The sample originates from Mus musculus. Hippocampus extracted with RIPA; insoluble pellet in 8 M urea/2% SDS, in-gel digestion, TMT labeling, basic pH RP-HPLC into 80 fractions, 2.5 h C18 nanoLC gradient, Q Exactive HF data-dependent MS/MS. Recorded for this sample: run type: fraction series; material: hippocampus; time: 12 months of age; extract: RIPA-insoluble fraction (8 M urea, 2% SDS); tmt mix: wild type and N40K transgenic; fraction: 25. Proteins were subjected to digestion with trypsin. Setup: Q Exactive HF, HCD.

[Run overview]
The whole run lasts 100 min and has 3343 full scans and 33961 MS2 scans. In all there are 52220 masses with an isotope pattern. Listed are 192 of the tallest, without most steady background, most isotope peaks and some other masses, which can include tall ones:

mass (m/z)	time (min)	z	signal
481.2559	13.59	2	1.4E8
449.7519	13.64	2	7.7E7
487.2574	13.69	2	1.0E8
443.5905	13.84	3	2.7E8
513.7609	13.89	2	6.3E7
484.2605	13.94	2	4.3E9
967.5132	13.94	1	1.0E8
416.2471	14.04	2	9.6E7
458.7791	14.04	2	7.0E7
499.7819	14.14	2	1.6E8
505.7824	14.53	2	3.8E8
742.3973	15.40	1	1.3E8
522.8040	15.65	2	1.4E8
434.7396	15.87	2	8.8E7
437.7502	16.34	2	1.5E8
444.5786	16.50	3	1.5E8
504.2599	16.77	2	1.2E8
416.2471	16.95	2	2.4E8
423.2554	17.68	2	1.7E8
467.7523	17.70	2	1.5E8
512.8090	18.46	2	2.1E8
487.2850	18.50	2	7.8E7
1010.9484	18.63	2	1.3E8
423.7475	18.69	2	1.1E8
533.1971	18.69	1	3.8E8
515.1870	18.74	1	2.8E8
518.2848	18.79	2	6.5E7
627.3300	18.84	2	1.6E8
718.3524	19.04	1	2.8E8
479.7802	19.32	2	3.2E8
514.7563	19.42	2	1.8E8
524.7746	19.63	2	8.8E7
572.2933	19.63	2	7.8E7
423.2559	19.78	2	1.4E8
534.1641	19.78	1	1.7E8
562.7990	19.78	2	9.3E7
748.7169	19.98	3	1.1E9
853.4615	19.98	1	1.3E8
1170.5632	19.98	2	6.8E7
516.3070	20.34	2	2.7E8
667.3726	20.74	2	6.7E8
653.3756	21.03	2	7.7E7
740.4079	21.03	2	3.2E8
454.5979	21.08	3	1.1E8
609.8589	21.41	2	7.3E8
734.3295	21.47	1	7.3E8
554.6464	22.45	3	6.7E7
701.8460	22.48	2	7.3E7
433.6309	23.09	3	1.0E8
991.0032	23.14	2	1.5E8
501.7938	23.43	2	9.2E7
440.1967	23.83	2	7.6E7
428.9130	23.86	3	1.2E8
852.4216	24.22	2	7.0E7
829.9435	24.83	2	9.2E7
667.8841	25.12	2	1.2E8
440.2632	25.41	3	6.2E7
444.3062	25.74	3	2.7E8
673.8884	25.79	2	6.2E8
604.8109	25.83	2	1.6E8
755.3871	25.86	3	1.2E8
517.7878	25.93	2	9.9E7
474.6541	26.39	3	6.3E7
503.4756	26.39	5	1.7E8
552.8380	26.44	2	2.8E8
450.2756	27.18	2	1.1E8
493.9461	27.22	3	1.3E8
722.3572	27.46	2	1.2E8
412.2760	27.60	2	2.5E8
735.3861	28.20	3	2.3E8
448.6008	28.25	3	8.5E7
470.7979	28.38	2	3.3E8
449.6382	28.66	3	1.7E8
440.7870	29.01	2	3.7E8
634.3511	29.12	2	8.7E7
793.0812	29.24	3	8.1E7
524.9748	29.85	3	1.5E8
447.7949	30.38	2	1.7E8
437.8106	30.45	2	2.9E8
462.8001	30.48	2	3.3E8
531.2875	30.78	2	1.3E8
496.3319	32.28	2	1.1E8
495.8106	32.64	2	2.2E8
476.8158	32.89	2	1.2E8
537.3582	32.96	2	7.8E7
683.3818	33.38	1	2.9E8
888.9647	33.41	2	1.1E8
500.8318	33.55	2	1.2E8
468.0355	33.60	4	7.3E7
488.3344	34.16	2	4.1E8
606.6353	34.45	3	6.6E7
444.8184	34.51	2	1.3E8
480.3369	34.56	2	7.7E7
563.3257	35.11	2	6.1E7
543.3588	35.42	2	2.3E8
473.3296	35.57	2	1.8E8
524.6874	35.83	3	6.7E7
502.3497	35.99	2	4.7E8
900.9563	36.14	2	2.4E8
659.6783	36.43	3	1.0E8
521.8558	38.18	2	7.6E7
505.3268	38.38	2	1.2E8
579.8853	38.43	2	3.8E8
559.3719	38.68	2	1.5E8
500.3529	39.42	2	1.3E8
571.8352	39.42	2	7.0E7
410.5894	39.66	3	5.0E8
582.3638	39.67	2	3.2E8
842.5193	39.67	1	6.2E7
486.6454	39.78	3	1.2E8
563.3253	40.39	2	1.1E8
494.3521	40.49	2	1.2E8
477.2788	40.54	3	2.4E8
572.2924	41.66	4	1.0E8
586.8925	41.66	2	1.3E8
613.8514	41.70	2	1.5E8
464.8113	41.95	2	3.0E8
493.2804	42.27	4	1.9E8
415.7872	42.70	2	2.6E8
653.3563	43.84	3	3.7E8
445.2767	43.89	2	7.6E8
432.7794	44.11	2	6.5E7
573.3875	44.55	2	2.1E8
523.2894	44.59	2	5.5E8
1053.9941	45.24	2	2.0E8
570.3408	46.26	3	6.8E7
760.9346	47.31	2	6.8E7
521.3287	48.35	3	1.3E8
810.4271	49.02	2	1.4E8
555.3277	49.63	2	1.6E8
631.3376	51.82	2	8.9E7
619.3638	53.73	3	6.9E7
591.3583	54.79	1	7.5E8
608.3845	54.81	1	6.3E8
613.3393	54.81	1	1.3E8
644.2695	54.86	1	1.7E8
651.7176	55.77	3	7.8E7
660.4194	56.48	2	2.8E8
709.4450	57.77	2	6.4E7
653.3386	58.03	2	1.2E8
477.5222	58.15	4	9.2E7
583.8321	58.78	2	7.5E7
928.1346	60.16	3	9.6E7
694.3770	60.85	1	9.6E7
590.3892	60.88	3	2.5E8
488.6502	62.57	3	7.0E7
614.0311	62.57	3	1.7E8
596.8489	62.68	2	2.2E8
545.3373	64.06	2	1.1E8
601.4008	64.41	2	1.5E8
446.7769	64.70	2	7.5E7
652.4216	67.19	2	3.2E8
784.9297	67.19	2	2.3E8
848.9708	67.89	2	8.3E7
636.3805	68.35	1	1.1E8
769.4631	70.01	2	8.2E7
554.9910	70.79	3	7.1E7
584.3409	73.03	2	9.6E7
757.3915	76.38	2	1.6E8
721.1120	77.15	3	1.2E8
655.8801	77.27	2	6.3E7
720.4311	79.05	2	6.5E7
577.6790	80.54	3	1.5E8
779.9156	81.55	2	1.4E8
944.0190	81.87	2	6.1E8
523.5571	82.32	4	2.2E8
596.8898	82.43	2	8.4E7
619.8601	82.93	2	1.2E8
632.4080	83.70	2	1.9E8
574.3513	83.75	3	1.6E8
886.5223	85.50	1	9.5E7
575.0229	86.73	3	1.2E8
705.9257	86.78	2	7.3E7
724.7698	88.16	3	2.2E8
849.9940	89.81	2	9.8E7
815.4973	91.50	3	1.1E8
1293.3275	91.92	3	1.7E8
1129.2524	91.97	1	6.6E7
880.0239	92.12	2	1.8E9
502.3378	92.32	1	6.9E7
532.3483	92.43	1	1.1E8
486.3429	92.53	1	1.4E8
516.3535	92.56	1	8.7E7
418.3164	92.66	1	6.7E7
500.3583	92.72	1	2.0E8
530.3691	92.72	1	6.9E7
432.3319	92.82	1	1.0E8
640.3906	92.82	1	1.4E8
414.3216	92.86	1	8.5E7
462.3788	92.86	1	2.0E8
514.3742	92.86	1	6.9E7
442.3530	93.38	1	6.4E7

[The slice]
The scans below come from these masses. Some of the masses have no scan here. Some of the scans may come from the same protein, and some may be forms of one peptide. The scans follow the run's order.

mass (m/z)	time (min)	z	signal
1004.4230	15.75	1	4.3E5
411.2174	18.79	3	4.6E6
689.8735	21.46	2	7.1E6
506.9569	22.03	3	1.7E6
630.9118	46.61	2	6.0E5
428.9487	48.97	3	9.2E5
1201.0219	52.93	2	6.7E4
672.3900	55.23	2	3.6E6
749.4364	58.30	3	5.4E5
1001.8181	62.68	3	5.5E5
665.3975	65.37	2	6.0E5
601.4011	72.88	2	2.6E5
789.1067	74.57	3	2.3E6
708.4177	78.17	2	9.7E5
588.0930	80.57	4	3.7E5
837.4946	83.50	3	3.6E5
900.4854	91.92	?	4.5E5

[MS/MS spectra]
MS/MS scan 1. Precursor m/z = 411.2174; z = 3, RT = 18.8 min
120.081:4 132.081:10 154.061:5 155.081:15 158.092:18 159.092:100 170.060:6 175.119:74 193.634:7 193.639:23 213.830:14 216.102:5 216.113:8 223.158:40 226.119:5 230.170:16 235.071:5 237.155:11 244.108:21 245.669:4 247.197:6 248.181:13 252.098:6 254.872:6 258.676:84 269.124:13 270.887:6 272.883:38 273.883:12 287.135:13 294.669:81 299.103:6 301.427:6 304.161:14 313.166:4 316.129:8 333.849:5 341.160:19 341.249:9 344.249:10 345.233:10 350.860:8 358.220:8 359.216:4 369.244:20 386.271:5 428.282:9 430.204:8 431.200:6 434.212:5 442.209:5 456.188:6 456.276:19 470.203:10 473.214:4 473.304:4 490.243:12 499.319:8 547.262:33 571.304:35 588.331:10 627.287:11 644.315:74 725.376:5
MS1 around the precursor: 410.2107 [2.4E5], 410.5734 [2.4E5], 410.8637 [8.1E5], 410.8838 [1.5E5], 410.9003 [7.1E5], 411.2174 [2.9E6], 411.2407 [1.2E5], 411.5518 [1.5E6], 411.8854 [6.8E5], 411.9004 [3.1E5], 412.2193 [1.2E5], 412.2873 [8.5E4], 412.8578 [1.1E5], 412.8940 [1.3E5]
Explained peaks:
y1 175.12
y2 304.16
y3 490.24
y4 547.26
y5 644.32
b1 386.27
b1^2 193.64
b2 473.30
b2^2 237.16
b3 588.33
b3^2 294.67
y1-17 158.09
y2-17 287.14
y3-17 473.21
y5-17 627.29
b2-17 456.28
b3-17 571.30
b5-17 725.38
int(PG) 155.08
int(GW-28) 216.11
int(GW) 244.11
int(WE) 316.13
int(PGW) 341.16
int(DPGW) 456.19
int(PGWE) 470.20
W immonium 159.09
tag ion 230.17
Suggested sequence: [TMT6plex]-RSDPGWER, 99%

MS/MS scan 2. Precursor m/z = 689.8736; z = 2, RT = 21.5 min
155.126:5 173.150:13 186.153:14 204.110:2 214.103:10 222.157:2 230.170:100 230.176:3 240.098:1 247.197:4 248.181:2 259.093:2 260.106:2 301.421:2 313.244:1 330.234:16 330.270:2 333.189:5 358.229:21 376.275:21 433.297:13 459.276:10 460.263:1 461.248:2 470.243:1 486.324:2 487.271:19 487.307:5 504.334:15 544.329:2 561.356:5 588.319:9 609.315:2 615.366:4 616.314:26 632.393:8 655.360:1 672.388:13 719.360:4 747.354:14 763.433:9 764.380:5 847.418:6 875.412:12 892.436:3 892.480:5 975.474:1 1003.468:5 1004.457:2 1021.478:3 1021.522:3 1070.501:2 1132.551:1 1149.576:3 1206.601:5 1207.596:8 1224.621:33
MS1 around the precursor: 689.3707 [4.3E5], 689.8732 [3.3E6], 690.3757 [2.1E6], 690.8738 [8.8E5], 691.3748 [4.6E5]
Explained peaks:
y1 376.28
y2 504.33
y3 632.39
y4 763.43
y5 892.48
y6 1021.52
b1 358.23
b2 487.27
b3 616.31
b4 747.35
b5 875.41
b6 1003.47
y2-18 486.32
y2-17 487.31
y3-17 615.37
b2-17 470.24
a1 330.23
a2 459.28
a3 588.32
a4 719.36
a5 847.42
a6 975.47
int(EE) 259.09
int(MQ) 260.11
tag ion 230.17
Suggested sequence: [TMT6plex]-QEEMQQK[TMT6plex], 99%

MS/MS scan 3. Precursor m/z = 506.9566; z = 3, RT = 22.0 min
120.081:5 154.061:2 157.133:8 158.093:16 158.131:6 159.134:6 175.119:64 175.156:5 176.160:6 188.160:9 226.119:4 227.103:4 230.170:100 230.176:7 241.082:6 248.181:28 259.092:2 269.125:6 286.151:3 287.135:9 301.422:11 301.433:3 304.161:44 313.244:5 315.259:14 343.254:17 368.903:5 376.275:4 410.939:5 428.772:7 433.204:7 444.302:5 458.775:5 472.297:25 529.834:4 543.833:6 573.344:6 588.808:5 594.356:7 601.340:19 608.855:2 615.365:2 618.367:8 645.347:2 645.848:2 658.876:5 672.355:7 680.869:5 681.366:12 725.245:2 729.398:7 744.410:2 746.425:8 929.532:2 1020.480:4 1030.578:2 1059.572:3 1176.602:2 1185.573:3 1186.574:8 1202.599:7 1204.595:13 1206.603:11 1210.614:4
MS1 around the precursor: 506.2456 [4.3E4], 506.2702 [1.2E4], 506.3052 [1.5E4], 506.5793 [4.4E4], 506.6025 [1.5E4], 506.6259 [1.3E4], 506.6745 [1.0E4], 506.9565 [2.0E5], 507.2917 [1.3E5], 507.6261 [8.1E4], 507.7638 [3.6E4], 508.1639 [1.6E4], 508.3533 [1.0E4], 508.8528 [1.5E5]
Explained peaks:
y1 175.12
y2 304.16
y3 433.20
y7 1176.60
y7^2 588.81
b1 343.25
b2 472.30
b3 601.34
b4 729.40
b5^2 543.83
y1-17 158.09
y2-18 286.15
y2-17 287.14
a1 315.26
a2 444.30
a3 573.34
int(EQK[TMT6plex]) 615.37
int(EEQK[TMT6plex]) 744.41
tag ion 230.17
Suggested sequence: [TMT6plex]-IEEQK[TMT6plex]EER, 99%

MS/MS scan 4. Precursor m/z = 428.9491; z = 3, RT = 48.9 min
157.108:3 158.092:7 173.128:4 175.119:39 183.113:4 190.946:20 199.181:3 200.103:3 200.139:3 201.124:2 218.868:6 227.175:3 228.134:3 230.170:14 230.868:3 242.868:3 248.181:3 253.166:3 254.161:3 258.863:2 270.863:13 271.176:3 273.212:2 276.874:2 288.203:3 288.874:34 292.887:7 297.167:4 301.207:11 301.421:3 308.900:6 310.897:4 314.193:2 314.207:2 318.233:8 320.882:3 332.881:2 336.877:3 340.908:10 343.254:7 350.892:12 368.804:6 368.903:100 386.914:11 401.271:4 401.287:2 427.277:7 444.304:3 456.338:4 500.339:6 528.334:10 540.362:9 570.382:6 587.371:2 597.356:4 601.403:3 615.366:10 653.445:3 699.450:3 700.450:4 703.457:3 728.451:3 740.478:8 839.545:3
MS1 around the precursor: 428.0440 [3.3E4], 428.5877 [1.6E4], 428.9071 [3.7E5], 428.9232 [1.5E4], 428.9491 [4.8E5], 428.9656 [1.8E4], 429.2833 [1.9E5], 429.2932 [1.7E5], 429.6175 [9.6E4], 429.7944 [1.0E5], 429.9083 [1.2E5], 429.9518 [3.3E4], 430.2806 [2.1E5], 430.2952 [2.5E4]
Explained peaks:
y1 175.12
y3 444.30
b1 301.21
b3 528.33
b4 615.37
b5 728.45
y1-18 157.11
y1-17 158.09
y2-17 314.19
y3-17 427.28
y4-17 540.36
y5-17 653.45
y6-17 740.48
y7-17 839.55
b4-18 597.36
a1 273.21
a2 401.27
a3 500.34
a4 587.37
int(SLL) 314.21
tag ion 230.17
Suggested sequence: [TMT6plex]-AQVSLLIRR, 99%

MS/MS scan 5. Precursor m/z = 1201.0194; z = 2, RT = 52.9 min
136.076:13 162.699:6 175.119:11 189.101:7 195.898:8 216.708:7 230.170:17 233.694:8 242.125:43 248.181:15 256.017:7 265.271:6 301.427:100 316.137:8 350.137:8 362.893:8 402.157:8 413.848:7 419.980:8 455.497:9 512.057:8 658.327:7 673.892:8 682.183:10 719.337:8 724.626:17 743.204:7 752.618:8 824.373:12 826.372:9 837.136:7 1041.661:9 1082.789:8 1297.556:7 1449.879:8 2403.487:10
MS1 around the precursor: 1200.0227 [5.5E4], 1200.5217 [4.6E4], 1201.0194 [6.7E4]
Explained peaks: nothing assigned
Suggested sequence: not identified

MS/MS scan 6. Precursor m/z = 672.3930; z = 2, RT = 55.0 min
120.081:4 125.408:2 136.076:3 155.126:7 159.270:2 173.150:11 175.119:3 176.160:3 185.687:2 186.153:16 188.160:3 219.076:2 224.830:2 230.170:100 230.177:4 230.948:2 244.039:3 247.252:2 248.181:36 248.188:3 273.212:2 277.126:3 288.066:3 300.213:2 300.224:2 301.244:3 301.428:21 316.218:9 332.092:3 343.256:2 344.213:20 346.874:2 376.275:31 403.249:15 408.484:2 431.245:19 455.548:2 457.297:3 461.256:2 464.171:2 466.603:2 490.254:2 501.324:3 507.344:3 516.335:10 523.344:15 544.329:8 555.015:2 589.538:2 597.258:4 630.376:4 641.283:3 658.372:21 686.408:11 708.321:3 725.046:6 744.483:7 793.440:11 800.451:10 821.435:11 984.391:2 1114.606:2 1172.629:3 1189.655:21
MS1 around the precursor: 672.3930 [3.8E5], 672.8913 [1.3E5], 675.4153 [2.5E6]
Explained peaks:
y1 376.28
y2 523.34
y3 686.41
y4 800.45
b1 344.21
b2 431.25
b3 544.33
b4 658.37
b5 821.44
a1 316.22
a2 403.25
a3 516.34
a4 630.38
a5 793.44
F immonium 120.08
Y immonium 136.08
tag ion 230.17
Suggested sequence: [TMT6plex]-NSLNYFK[TMT6plex], 99%

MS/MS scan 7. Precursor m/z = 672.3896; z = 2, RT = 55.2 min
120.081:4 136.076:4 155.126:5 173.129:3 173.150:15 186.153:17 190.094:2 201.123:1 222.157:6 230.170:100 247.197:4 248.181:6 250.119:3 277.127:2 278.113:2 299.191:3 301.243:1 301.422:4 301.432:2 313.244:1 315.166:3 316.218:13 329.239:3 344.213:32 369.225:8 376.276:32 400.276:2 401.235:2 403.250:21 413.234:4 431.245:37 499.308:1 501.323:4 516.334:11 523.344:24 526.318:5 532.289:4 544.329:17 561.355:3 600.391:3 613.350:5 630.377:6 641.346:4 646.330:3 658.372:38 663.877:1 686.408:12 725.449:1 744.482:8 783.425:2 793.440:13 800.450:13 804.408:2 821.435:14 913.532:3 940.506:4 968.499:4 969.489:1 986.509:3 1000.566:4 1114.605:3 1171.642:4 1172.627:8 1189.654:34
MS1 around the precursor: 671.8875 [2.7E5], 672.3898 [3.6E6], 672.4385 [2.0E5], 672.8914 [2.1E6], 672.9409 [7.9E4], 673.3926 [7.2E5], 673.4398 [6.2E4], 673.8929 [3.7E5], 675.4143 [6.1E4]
The same precursor as scan 6 and at about the same time. The peaks in common include scan 6's b2, b3, b4, b5, y1, y2, y3 and y4.
Explained peaks:
y1 376.28
y2 523.34
y3 686.41
y4 800.45
y5 913.53
y6 1000.57
b1 344.21
b2 431.25
b3 544.33
b4 658.37
b5 821.44
b6 968.50
y4-17 783.43
b2-18 413.23
b3-18 526.32
b4-17 641.35
b5-17 804.41
a1 316.22
a2 403.25
a3 516.33
a4 630.38
a5 793.44
a6 940.51
parent-17^2 663.88
int(SL-28) 173.13
int(SL) 201.12
int(NY-28) 250.12
int(NY) 278.11
int(SLN) 315.17
F immonium 120.08
Y immonium 136.08
tag ion 230.17
Suggested sequence: [TMT6plex]-NSLNYFK[TMT6plex], 99%

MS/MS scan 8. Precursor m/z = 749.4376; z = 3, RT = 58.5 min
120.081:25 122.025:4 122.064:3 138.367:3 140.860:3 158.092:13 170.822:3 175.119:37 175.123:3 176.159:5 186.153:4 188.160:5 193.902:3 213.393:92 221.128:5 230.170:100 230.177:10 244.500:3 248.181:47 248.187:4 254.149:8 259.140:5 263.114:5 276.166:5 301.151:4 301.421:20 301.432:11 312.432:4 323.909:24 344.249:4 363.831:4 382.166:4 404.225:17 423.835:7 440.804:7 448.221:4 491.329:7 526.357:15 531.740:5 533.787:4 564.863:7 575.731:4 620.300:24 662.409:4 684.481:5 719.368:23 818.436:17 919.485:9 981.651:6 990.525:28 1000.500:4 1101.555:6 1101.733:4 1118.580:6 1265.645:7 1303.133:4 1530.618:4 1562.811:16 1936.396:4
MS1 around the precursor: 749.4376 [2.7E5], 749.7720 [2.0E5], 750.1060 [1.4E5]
Explained peaks:
y1 175.12
y2 276.17
y3 404.23
y5 620.30
y6 719.37
y7 818.44
y8 919.49
y9 990.53
y10 1118.58
y11 1265.65
y14 1562.81
b2 684.48
b4^2 440.80
b5 981.65
b5^2 491.33
b6^2 564.86
y1-17 158.09
y2-17 259.14
y10-17 1101.56
int(QAT) 301.15
int(TFQA) 448.22
F immonium 120.08
tag ion 230.17
Suggested sequence: [TMT6plex]-PK[TMT6plex]PVTFQATVVSEQTR, 99%

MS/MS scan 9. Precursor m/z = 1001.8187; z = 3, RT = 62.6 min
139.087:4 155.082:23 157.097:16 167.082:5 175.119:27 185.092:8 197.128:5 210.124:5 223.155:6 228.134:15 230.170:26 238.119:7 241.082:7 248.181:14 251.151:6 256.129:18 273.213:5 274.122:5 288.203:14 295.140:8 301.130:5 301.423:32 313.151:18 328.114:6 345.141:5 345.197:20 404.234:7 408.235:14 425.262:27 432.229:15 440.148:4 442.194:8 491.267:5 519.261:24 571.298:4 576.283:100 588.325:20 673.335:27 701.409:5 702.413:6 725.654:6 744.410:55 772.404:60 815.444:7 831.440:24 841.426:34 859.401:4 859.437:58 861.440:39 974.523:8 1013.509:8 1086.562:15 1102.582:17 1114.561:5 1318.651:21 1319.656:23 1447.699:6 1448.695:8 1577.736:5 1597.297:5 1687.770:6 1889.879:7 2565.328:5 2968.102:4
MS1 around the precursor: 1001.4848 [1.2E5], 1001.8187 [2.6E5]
Explained peaks: nothing assigned
Suggested sequence: not identified

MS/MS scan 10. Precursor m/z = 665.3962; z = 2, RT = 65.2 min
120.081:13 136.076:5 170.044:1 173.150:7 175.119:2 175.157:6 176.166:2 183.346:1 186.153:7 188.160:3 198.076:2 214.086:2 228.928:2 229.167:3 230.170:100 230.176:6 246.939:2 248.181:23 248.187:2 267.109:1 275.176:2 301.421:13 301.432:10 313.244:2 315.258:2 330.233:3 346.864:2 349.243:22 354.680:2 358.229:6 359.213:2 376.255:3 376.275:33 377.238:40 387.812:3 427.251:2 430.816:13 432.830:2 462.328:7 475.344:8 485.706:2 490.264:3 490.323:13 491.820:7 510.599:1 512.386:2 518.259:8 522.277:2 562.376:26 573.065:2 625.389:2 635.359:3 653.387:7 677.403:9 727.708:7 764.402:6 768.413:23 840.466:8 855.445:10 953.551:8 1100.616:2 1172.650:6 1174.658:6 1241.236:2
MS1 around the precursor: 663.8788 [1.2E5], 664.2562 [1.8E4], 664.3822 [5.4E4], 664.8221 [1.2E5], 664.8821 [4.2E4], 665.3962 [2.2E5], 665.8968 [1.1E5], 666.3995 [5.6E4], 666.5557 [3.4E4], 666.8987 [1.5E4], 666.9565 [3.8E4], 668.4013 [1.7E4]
Explained peaks:
y1 376.28
y2 475.34
y3 562.38
y4 677.40
y5 840.47
y6 953.55
b1 377.24
b2 490.32
b3 653.39
b4 768.41
b5 855.45
a1 349.24
a2 462.33
a3 625.39
F immonium 120.08
Y immonium 136.08
tag ion 230.17
Suggested sequence: [TMT6plex]-FIYDSVK[TMT6plex], 99%

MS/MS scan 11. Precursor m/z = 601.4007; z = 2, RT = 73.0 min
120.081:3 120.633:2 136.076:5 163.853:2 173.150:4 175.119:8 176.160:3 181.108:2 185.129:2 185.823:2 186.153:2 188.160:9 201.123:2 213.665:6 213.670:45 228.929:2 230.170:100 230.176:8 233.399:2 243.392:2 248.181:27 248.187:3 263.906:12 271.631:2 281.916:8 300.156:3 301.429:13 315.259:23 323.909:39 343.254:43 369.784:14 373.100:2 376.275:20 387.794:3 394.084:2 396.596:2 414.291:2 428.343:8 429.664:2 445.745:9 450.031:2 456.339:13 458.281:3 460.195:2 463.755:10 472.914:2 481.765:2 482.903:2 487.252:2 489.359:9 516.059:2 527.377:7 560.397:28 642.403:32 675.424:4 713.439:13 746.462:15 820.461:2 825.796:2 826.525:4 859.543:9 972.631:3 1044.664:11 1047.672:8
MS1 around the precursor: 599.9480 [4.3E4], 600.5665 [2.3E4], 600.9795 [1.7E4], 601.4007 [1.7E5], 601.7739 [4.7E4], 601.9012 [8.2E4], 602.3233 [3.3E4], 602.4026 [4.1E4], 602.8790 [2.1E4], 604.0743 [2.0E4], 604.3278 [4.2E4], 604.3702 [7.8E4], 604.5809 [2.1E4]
Explained peaks:
y1 376.28
y2 489.36
y3 560.40
y4 675.42
y5 746.46
y6 859.54
b1 343.25
b2 456.34
b3 527.38
b4 642.40
b5 713.44
b6 826.53
a1 315.26
a2 428.34
int(IAD) 300.16
tag ion 230.17
Suggested sequence: [TMT6plex]-LIADALK[TMT6plex], 99%

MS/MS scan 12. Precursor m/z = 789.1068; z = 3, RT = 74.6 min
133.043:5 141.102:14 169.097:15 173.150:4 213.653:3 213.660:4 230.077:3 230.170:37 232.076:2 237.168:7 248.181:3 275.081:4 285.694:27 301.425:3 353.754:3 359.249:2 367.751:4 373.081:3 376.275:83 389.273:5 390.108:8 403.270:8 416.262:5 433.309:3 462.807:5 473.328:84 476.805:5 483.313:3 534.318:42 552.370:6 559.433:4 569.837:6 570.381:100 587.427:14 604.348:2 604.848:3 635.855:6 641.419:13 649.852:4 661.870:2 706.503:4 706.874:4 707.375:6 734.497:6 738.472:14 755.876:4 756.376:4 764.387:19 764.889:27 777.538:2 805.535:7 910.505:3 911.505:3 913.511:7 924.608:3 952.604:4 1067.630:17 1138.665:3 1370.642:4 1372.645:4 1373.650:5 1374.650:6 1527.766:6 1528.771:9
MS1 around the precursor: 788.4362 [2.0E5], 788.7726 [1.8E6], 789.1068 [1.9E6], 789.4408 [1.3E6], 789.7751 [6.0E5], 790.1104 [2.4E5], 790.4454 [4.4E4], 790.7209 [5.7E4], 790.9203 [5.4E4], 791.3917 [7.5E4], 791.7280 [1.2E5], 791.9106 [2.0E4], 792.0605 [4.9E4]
Explained peaks:
y1 376.28
y2 473.33
y2^2 237.17
y3 570.38
y3^2 285.69
y4 641.42
y5 738.47
b1 587.43
b2 734.50
b2^2 367.75
b3 805.54
b3^2 403.27
b4 952.60
b4^2 476.81
b5 1067.63
b5^2 534.32
b6 1138.67
b6^2 569.84
b7^2 649.85
b8^2 706.87
b9 1527.77
b9^2 764.39
y1-17 359.25
y3-18 552.37
b9-17^2 755.88
a1 559.43
a2 706.50
a3 777.54
a4 924.61
int(PA-28) 141.10
int(PA) 169.10
int(ND) 230.08
int(AC[Carbamidomethyl]) 232.08
int(C[Carbamidomethyl]N) 275.08
int(C[Carbamidomethyl]ND) 390.11
C(cam) immonium 133.04
tag ion 230.17
b8^2 13C 707.38
b9-17^2 13C 756.38
b9^2 13C 764.89
b9 13C 1528.77
Suggested sequence: [TMT6plex]-K[TMT6plex]FAFDAC[Carbamidomethyl]NDVPAPPK[TMT6plex] with an M+1 precursor, 99%

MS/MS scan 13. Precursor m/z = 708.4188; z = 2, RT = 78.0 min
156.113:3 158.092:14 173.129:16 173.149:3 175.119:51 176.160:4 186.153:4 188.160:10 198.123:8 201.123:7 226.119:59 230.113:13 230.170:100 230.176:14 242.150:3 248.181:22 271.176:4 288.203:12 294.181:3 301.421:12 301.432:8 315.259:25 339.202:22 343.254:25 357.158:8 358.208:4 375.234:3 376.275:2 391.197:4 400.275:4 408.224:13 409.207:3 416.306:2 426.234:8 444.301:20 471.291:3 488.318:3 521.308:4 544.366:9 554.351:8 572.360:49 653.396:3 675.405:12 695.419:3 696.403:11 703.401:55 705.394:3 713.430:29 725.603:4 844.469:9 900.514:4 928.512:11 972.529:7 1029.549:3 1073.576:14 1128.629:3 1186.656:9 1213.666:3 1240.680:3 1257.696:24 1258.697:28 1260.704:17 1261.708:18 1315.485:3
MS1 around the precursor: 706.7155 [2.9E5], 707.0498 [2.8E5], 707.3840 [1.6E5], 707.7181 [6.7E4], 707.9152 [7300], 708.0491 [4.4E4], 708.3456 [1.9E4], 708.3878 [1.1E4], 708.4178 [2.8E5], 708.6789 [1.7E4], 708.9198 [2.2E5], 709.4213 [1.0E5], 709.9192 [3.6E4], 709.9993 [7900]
Explained peaks:
y1 175.12
y2 288.20
y3 375.23
y4 488.32
y6 713.43
y7 844.47
y8 972.53
y9 1073.58
b1 343.25
b2 444.30
b3 572.36
b4 703.40
b6 928.51
b8 1128.63
y1-17 158.09
y2-17 271.18
y3-17 358.21
y4-17 471.29
y6-18 695.42
y6-17 696.40
b3-18 554.35
a1 315.26
a2 416.31
a3 544.37
a4 675.41
a6 900.51
int(LS-28) 173.13
int(PQ-28) 198.12
int(LS) 201.12
int(PQ) 226.12
int(TQ) 230.11
int(QL) 242.15
int(PQL) 339.20
int(QMP) 357.16
int(PQLS) 426.23
tag ion 230.17
Suggested sequence: [TMT6plex]-LTQMPQLSIR, 99%

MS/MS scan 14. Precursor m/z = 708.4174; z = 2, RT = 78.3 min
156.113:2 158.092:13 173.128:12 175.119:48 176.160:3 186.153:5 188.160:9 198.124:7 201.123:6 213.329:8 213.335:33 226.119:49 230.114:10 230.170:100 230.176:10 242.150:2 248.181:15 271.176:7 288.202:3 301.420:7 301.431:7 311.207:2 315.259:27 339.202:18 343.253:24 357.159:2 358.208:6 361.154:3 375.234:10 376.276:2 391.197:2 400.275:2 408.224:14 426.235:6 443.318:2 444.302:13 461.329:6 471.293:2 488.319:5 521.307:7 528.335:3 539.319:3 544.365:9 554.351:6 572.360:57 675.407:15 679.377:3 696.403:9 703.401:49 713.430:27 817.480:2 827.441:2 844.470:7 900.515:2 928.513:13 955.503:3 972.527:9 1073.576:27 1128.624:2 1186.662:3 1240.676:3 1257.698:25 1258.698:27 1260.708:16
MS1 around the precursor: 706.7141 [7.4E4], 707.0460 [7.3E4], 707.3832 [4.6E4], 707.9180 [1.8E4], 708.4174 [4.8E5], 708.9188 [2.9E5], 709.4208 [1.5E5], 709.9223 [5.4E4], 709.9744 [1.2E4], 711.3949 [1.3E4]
Same precursor as scan 13 and at about the same time. Recurring here: that scan's y1, y2, y3, y4, y6, y7, y8 and y9.
Explained peaks:
y1 175.12
y2 288.20
y3 375.23
y4 488.32
y6 713.43
y7 844.47
y8 972.53
y9 1073.58
b1 343.25
b2 444.30
b3 572.36
b4 703.40
b6 928.51
b8 1128.62
y1-17 158.09
y2-17 271.18
y3-17 358.21
y4-17 471.29
y6-17 696.40
y7-17 827.44
y8-17 955.50
b3-18 554.35
a1 315.26
a3 544.37
a4 675.41
a6 900.52
int(LS-28) 173.13
int(PQ-28) 198.12
int(LS) 201.12
int(PQ) 226.12
int(TQ) 230.11
int(QL) 242.15
int(PQL) 339.20
int(QMP) 357.16
int(TQM) 361.15
int(PQLS) 426.24
int(PQLSI) 539.32
tag ion 230.17
Suggested sequence: [TMT6plex]-LTQMPQLSIR, 99%

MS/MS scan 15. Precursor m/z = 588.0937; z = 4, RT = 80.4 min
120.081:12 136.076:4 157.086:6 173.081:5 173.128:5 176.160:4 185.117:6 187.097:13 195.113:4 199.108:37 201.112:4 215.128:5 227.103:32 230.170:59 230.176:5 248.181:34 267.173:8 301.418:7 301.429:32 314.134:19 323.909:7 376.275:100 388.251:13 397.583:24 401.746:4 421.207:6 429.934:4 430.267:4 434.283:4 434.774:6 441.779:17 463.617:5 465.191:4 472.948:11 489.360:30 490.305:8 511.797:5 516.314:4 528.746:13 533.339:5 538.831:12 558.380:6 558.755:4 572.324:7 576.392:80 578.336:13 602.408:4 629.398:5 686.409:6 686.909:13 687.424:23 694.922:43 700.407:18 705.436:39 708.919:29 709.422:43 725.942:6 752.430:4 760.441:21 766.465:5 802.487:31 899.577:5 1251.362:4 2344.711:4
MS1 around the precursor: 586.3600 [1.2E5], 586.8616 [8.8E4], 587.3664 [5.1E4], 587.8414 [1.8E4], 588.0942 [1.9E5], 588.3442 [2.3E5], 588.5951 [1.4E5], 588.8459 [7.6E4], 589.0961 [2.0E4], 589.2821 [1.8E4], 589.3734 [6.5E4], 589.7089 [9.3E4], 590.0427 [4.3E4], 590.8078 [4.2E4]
Explained peaks:
y1 376.28
y2 489.36
y3 576.39
y4 705.44
y5 802.49
y5^2 401.75
b2 533.34
b2^2 267.17
b5 899.58
b8^3 397.58
b9^3 429.93
b10^2 708.92
b10^3 472.95
y3-18 558.38
y4-18 687.42
b2-17 516.31
b3-17 629.40
b5-17^2 441.78
b6-17^2 490.31
b7-17^2 538.83
b10-17^2 700.41
int(PP) 195.11
int(PE-28) 199.11
int(PE) 227.10
int(PES) 314.13
int(PPPE) 421.21
F immonium 120.08
tag ion 230.17
b9^3 13C 430.27
b10^2 13C 709.42
Suggested sequence: [TMT6plex]-FRLPRPPPPEMPESLK[TMT6plex], 99%

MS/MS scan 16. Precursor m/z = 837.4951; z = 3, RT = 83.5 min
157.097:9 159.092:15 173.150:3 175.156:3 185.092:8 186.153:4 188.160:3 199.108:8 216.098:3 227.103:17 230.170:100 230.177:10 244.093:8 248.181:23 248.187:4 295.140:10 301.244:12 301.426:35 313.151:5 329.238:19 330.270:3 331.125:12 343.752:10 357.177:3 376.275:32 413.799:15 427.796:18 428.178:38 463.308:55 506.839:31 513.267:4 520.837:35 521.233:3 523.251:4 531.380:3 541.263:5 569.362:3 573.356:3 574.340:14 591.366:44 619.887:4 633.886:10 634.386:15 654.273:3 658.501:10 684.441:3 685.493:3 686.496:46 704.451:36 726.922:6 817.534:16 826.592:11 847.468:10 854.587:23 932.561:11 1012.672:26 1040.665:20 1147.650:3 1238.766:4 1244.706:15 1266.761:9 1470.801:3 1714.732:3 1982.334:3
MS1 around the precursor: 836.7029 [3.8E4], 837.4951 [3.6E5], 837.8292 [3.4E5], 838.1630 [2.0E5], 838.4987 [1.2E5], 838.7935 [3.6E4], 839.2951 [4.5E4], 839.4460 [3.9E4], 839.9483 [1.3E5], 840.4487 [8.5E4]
Explained peaks:
y1 376.28
y2 463.31
y3 591.37
y4 704.45
y5 817.53
y6 932.56
y8 1147.65
y9 1244.71
y11 1470.80
b1 329.24
b2 686.50
b2^2 343.75
b4 854.59
b4^2 427.80
b5 1040.67
b5^2 520.84
b6^2 569.36
b7 1266.76
b7^2 633.89
b11^2 847.47
y3-18 573.36
a1 301.24
a2 658.50
a4 826.59
a5 1012.67
a7 1238.77
int(PS-28) 157.10
int(PS) 185.09
int(PE-28) 199.11
int(SQ) 216.10
int(PE) 227.10
int(QD) 244.09
int(PSQ-18) 295.14
int(PSQ) 313.15
int(SQD) 331.13
int(QDL) 357.18
int(PSQD) 428.18
int(PSQDL) 541.26
int(PEPSQD) 654.27
W immonium 159.09
tag ion 230.17
Suggested sequence: [TMT6plex]-VK[TMT6plex]PAWPEPSQDLLQSK[TMT6plex], 99%

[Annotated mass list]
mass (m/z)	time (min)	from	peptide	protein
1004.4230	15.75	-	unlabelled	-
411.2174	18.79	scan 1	[TMT6plex]-RSDPGWER	Mink1
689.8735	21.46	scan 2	[TMT6plex]-QEEMQQK[TMT6plex]	Arhgef33
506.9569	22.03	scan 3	[TMT6plex]-IEEQK[TMT6plex]EER	Mink1
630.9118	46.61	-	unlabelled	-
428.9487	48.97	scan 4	[TMT6plex]-AQVSLLIRR	Phb2
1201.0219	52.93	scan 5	unlabelled	-
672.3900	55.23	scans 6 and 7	[TMT6plex]-NSLNYFK[TMT6plex]	Arhgef33
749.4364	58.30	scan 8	[TMT6plex]-PK[TMT6plex]PVTFQATVVSEQTR	Emsy
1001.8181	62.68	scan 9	unlabelled	-
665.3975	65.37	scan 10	[TMT6plex]-FIYDSVK[TMT6plex]	Slc25a3
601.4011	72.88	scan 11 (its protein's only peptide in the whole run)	[TMT6plex]-LIADALK[TMT6plex]	Mrm3 (rests on one peptide)
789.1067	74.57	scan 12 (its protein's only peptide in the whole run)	[TMT6plex]-K[TMT6plex]FAFDAC[Carbamidomethyl]NDVPAPPK[TMT6plex] with an M+1 precursor	Safb (or a close relative) (rests on one peptide)
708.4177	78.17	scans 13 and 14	[TMT6plex]-LTQMPQLSIR	Emsy
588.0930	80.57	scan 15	[TMT6plex]-FRLPRPPPPEMPESLK[TMT6plex]	Slc25a3
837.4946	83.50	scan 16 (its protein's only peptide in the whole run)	[TMT6plex]-VK[TMT6plex]PAWPEPSQDLLQSK[TMT6plex]	Ccdc187 (rests on one peptide)
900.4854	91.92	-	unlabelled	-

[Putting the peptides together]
- Scans 1 and 3: 2 peptides of Misshapen-like kinase 1 (Mink1, Q9JM52). These scans cover residues 398-405 and 705-712 of its 1308 residues.
- Scans 2, 6 and 7: 2 peptides of Rho guanine nucleotide exchange factor 33 (Arhgef33, Q8BW86). These scans cover residues 74-80 and 97-103 of its 850 residues.
- Scans 8, 13 and 14: 2 peptides of BRCA2-interacting transcriptional repressor EMSY (Emsy, Q8BMB0). These scans cover residues 634-649 and 941-950 of its 1264 residues.
- Scans 10 and 15: 2 peptides of Solute carrier family 25 member 3 (Slc25a3, Q8VEM8). These scans cover residues 326-332 and 335-350 of its 357 residues.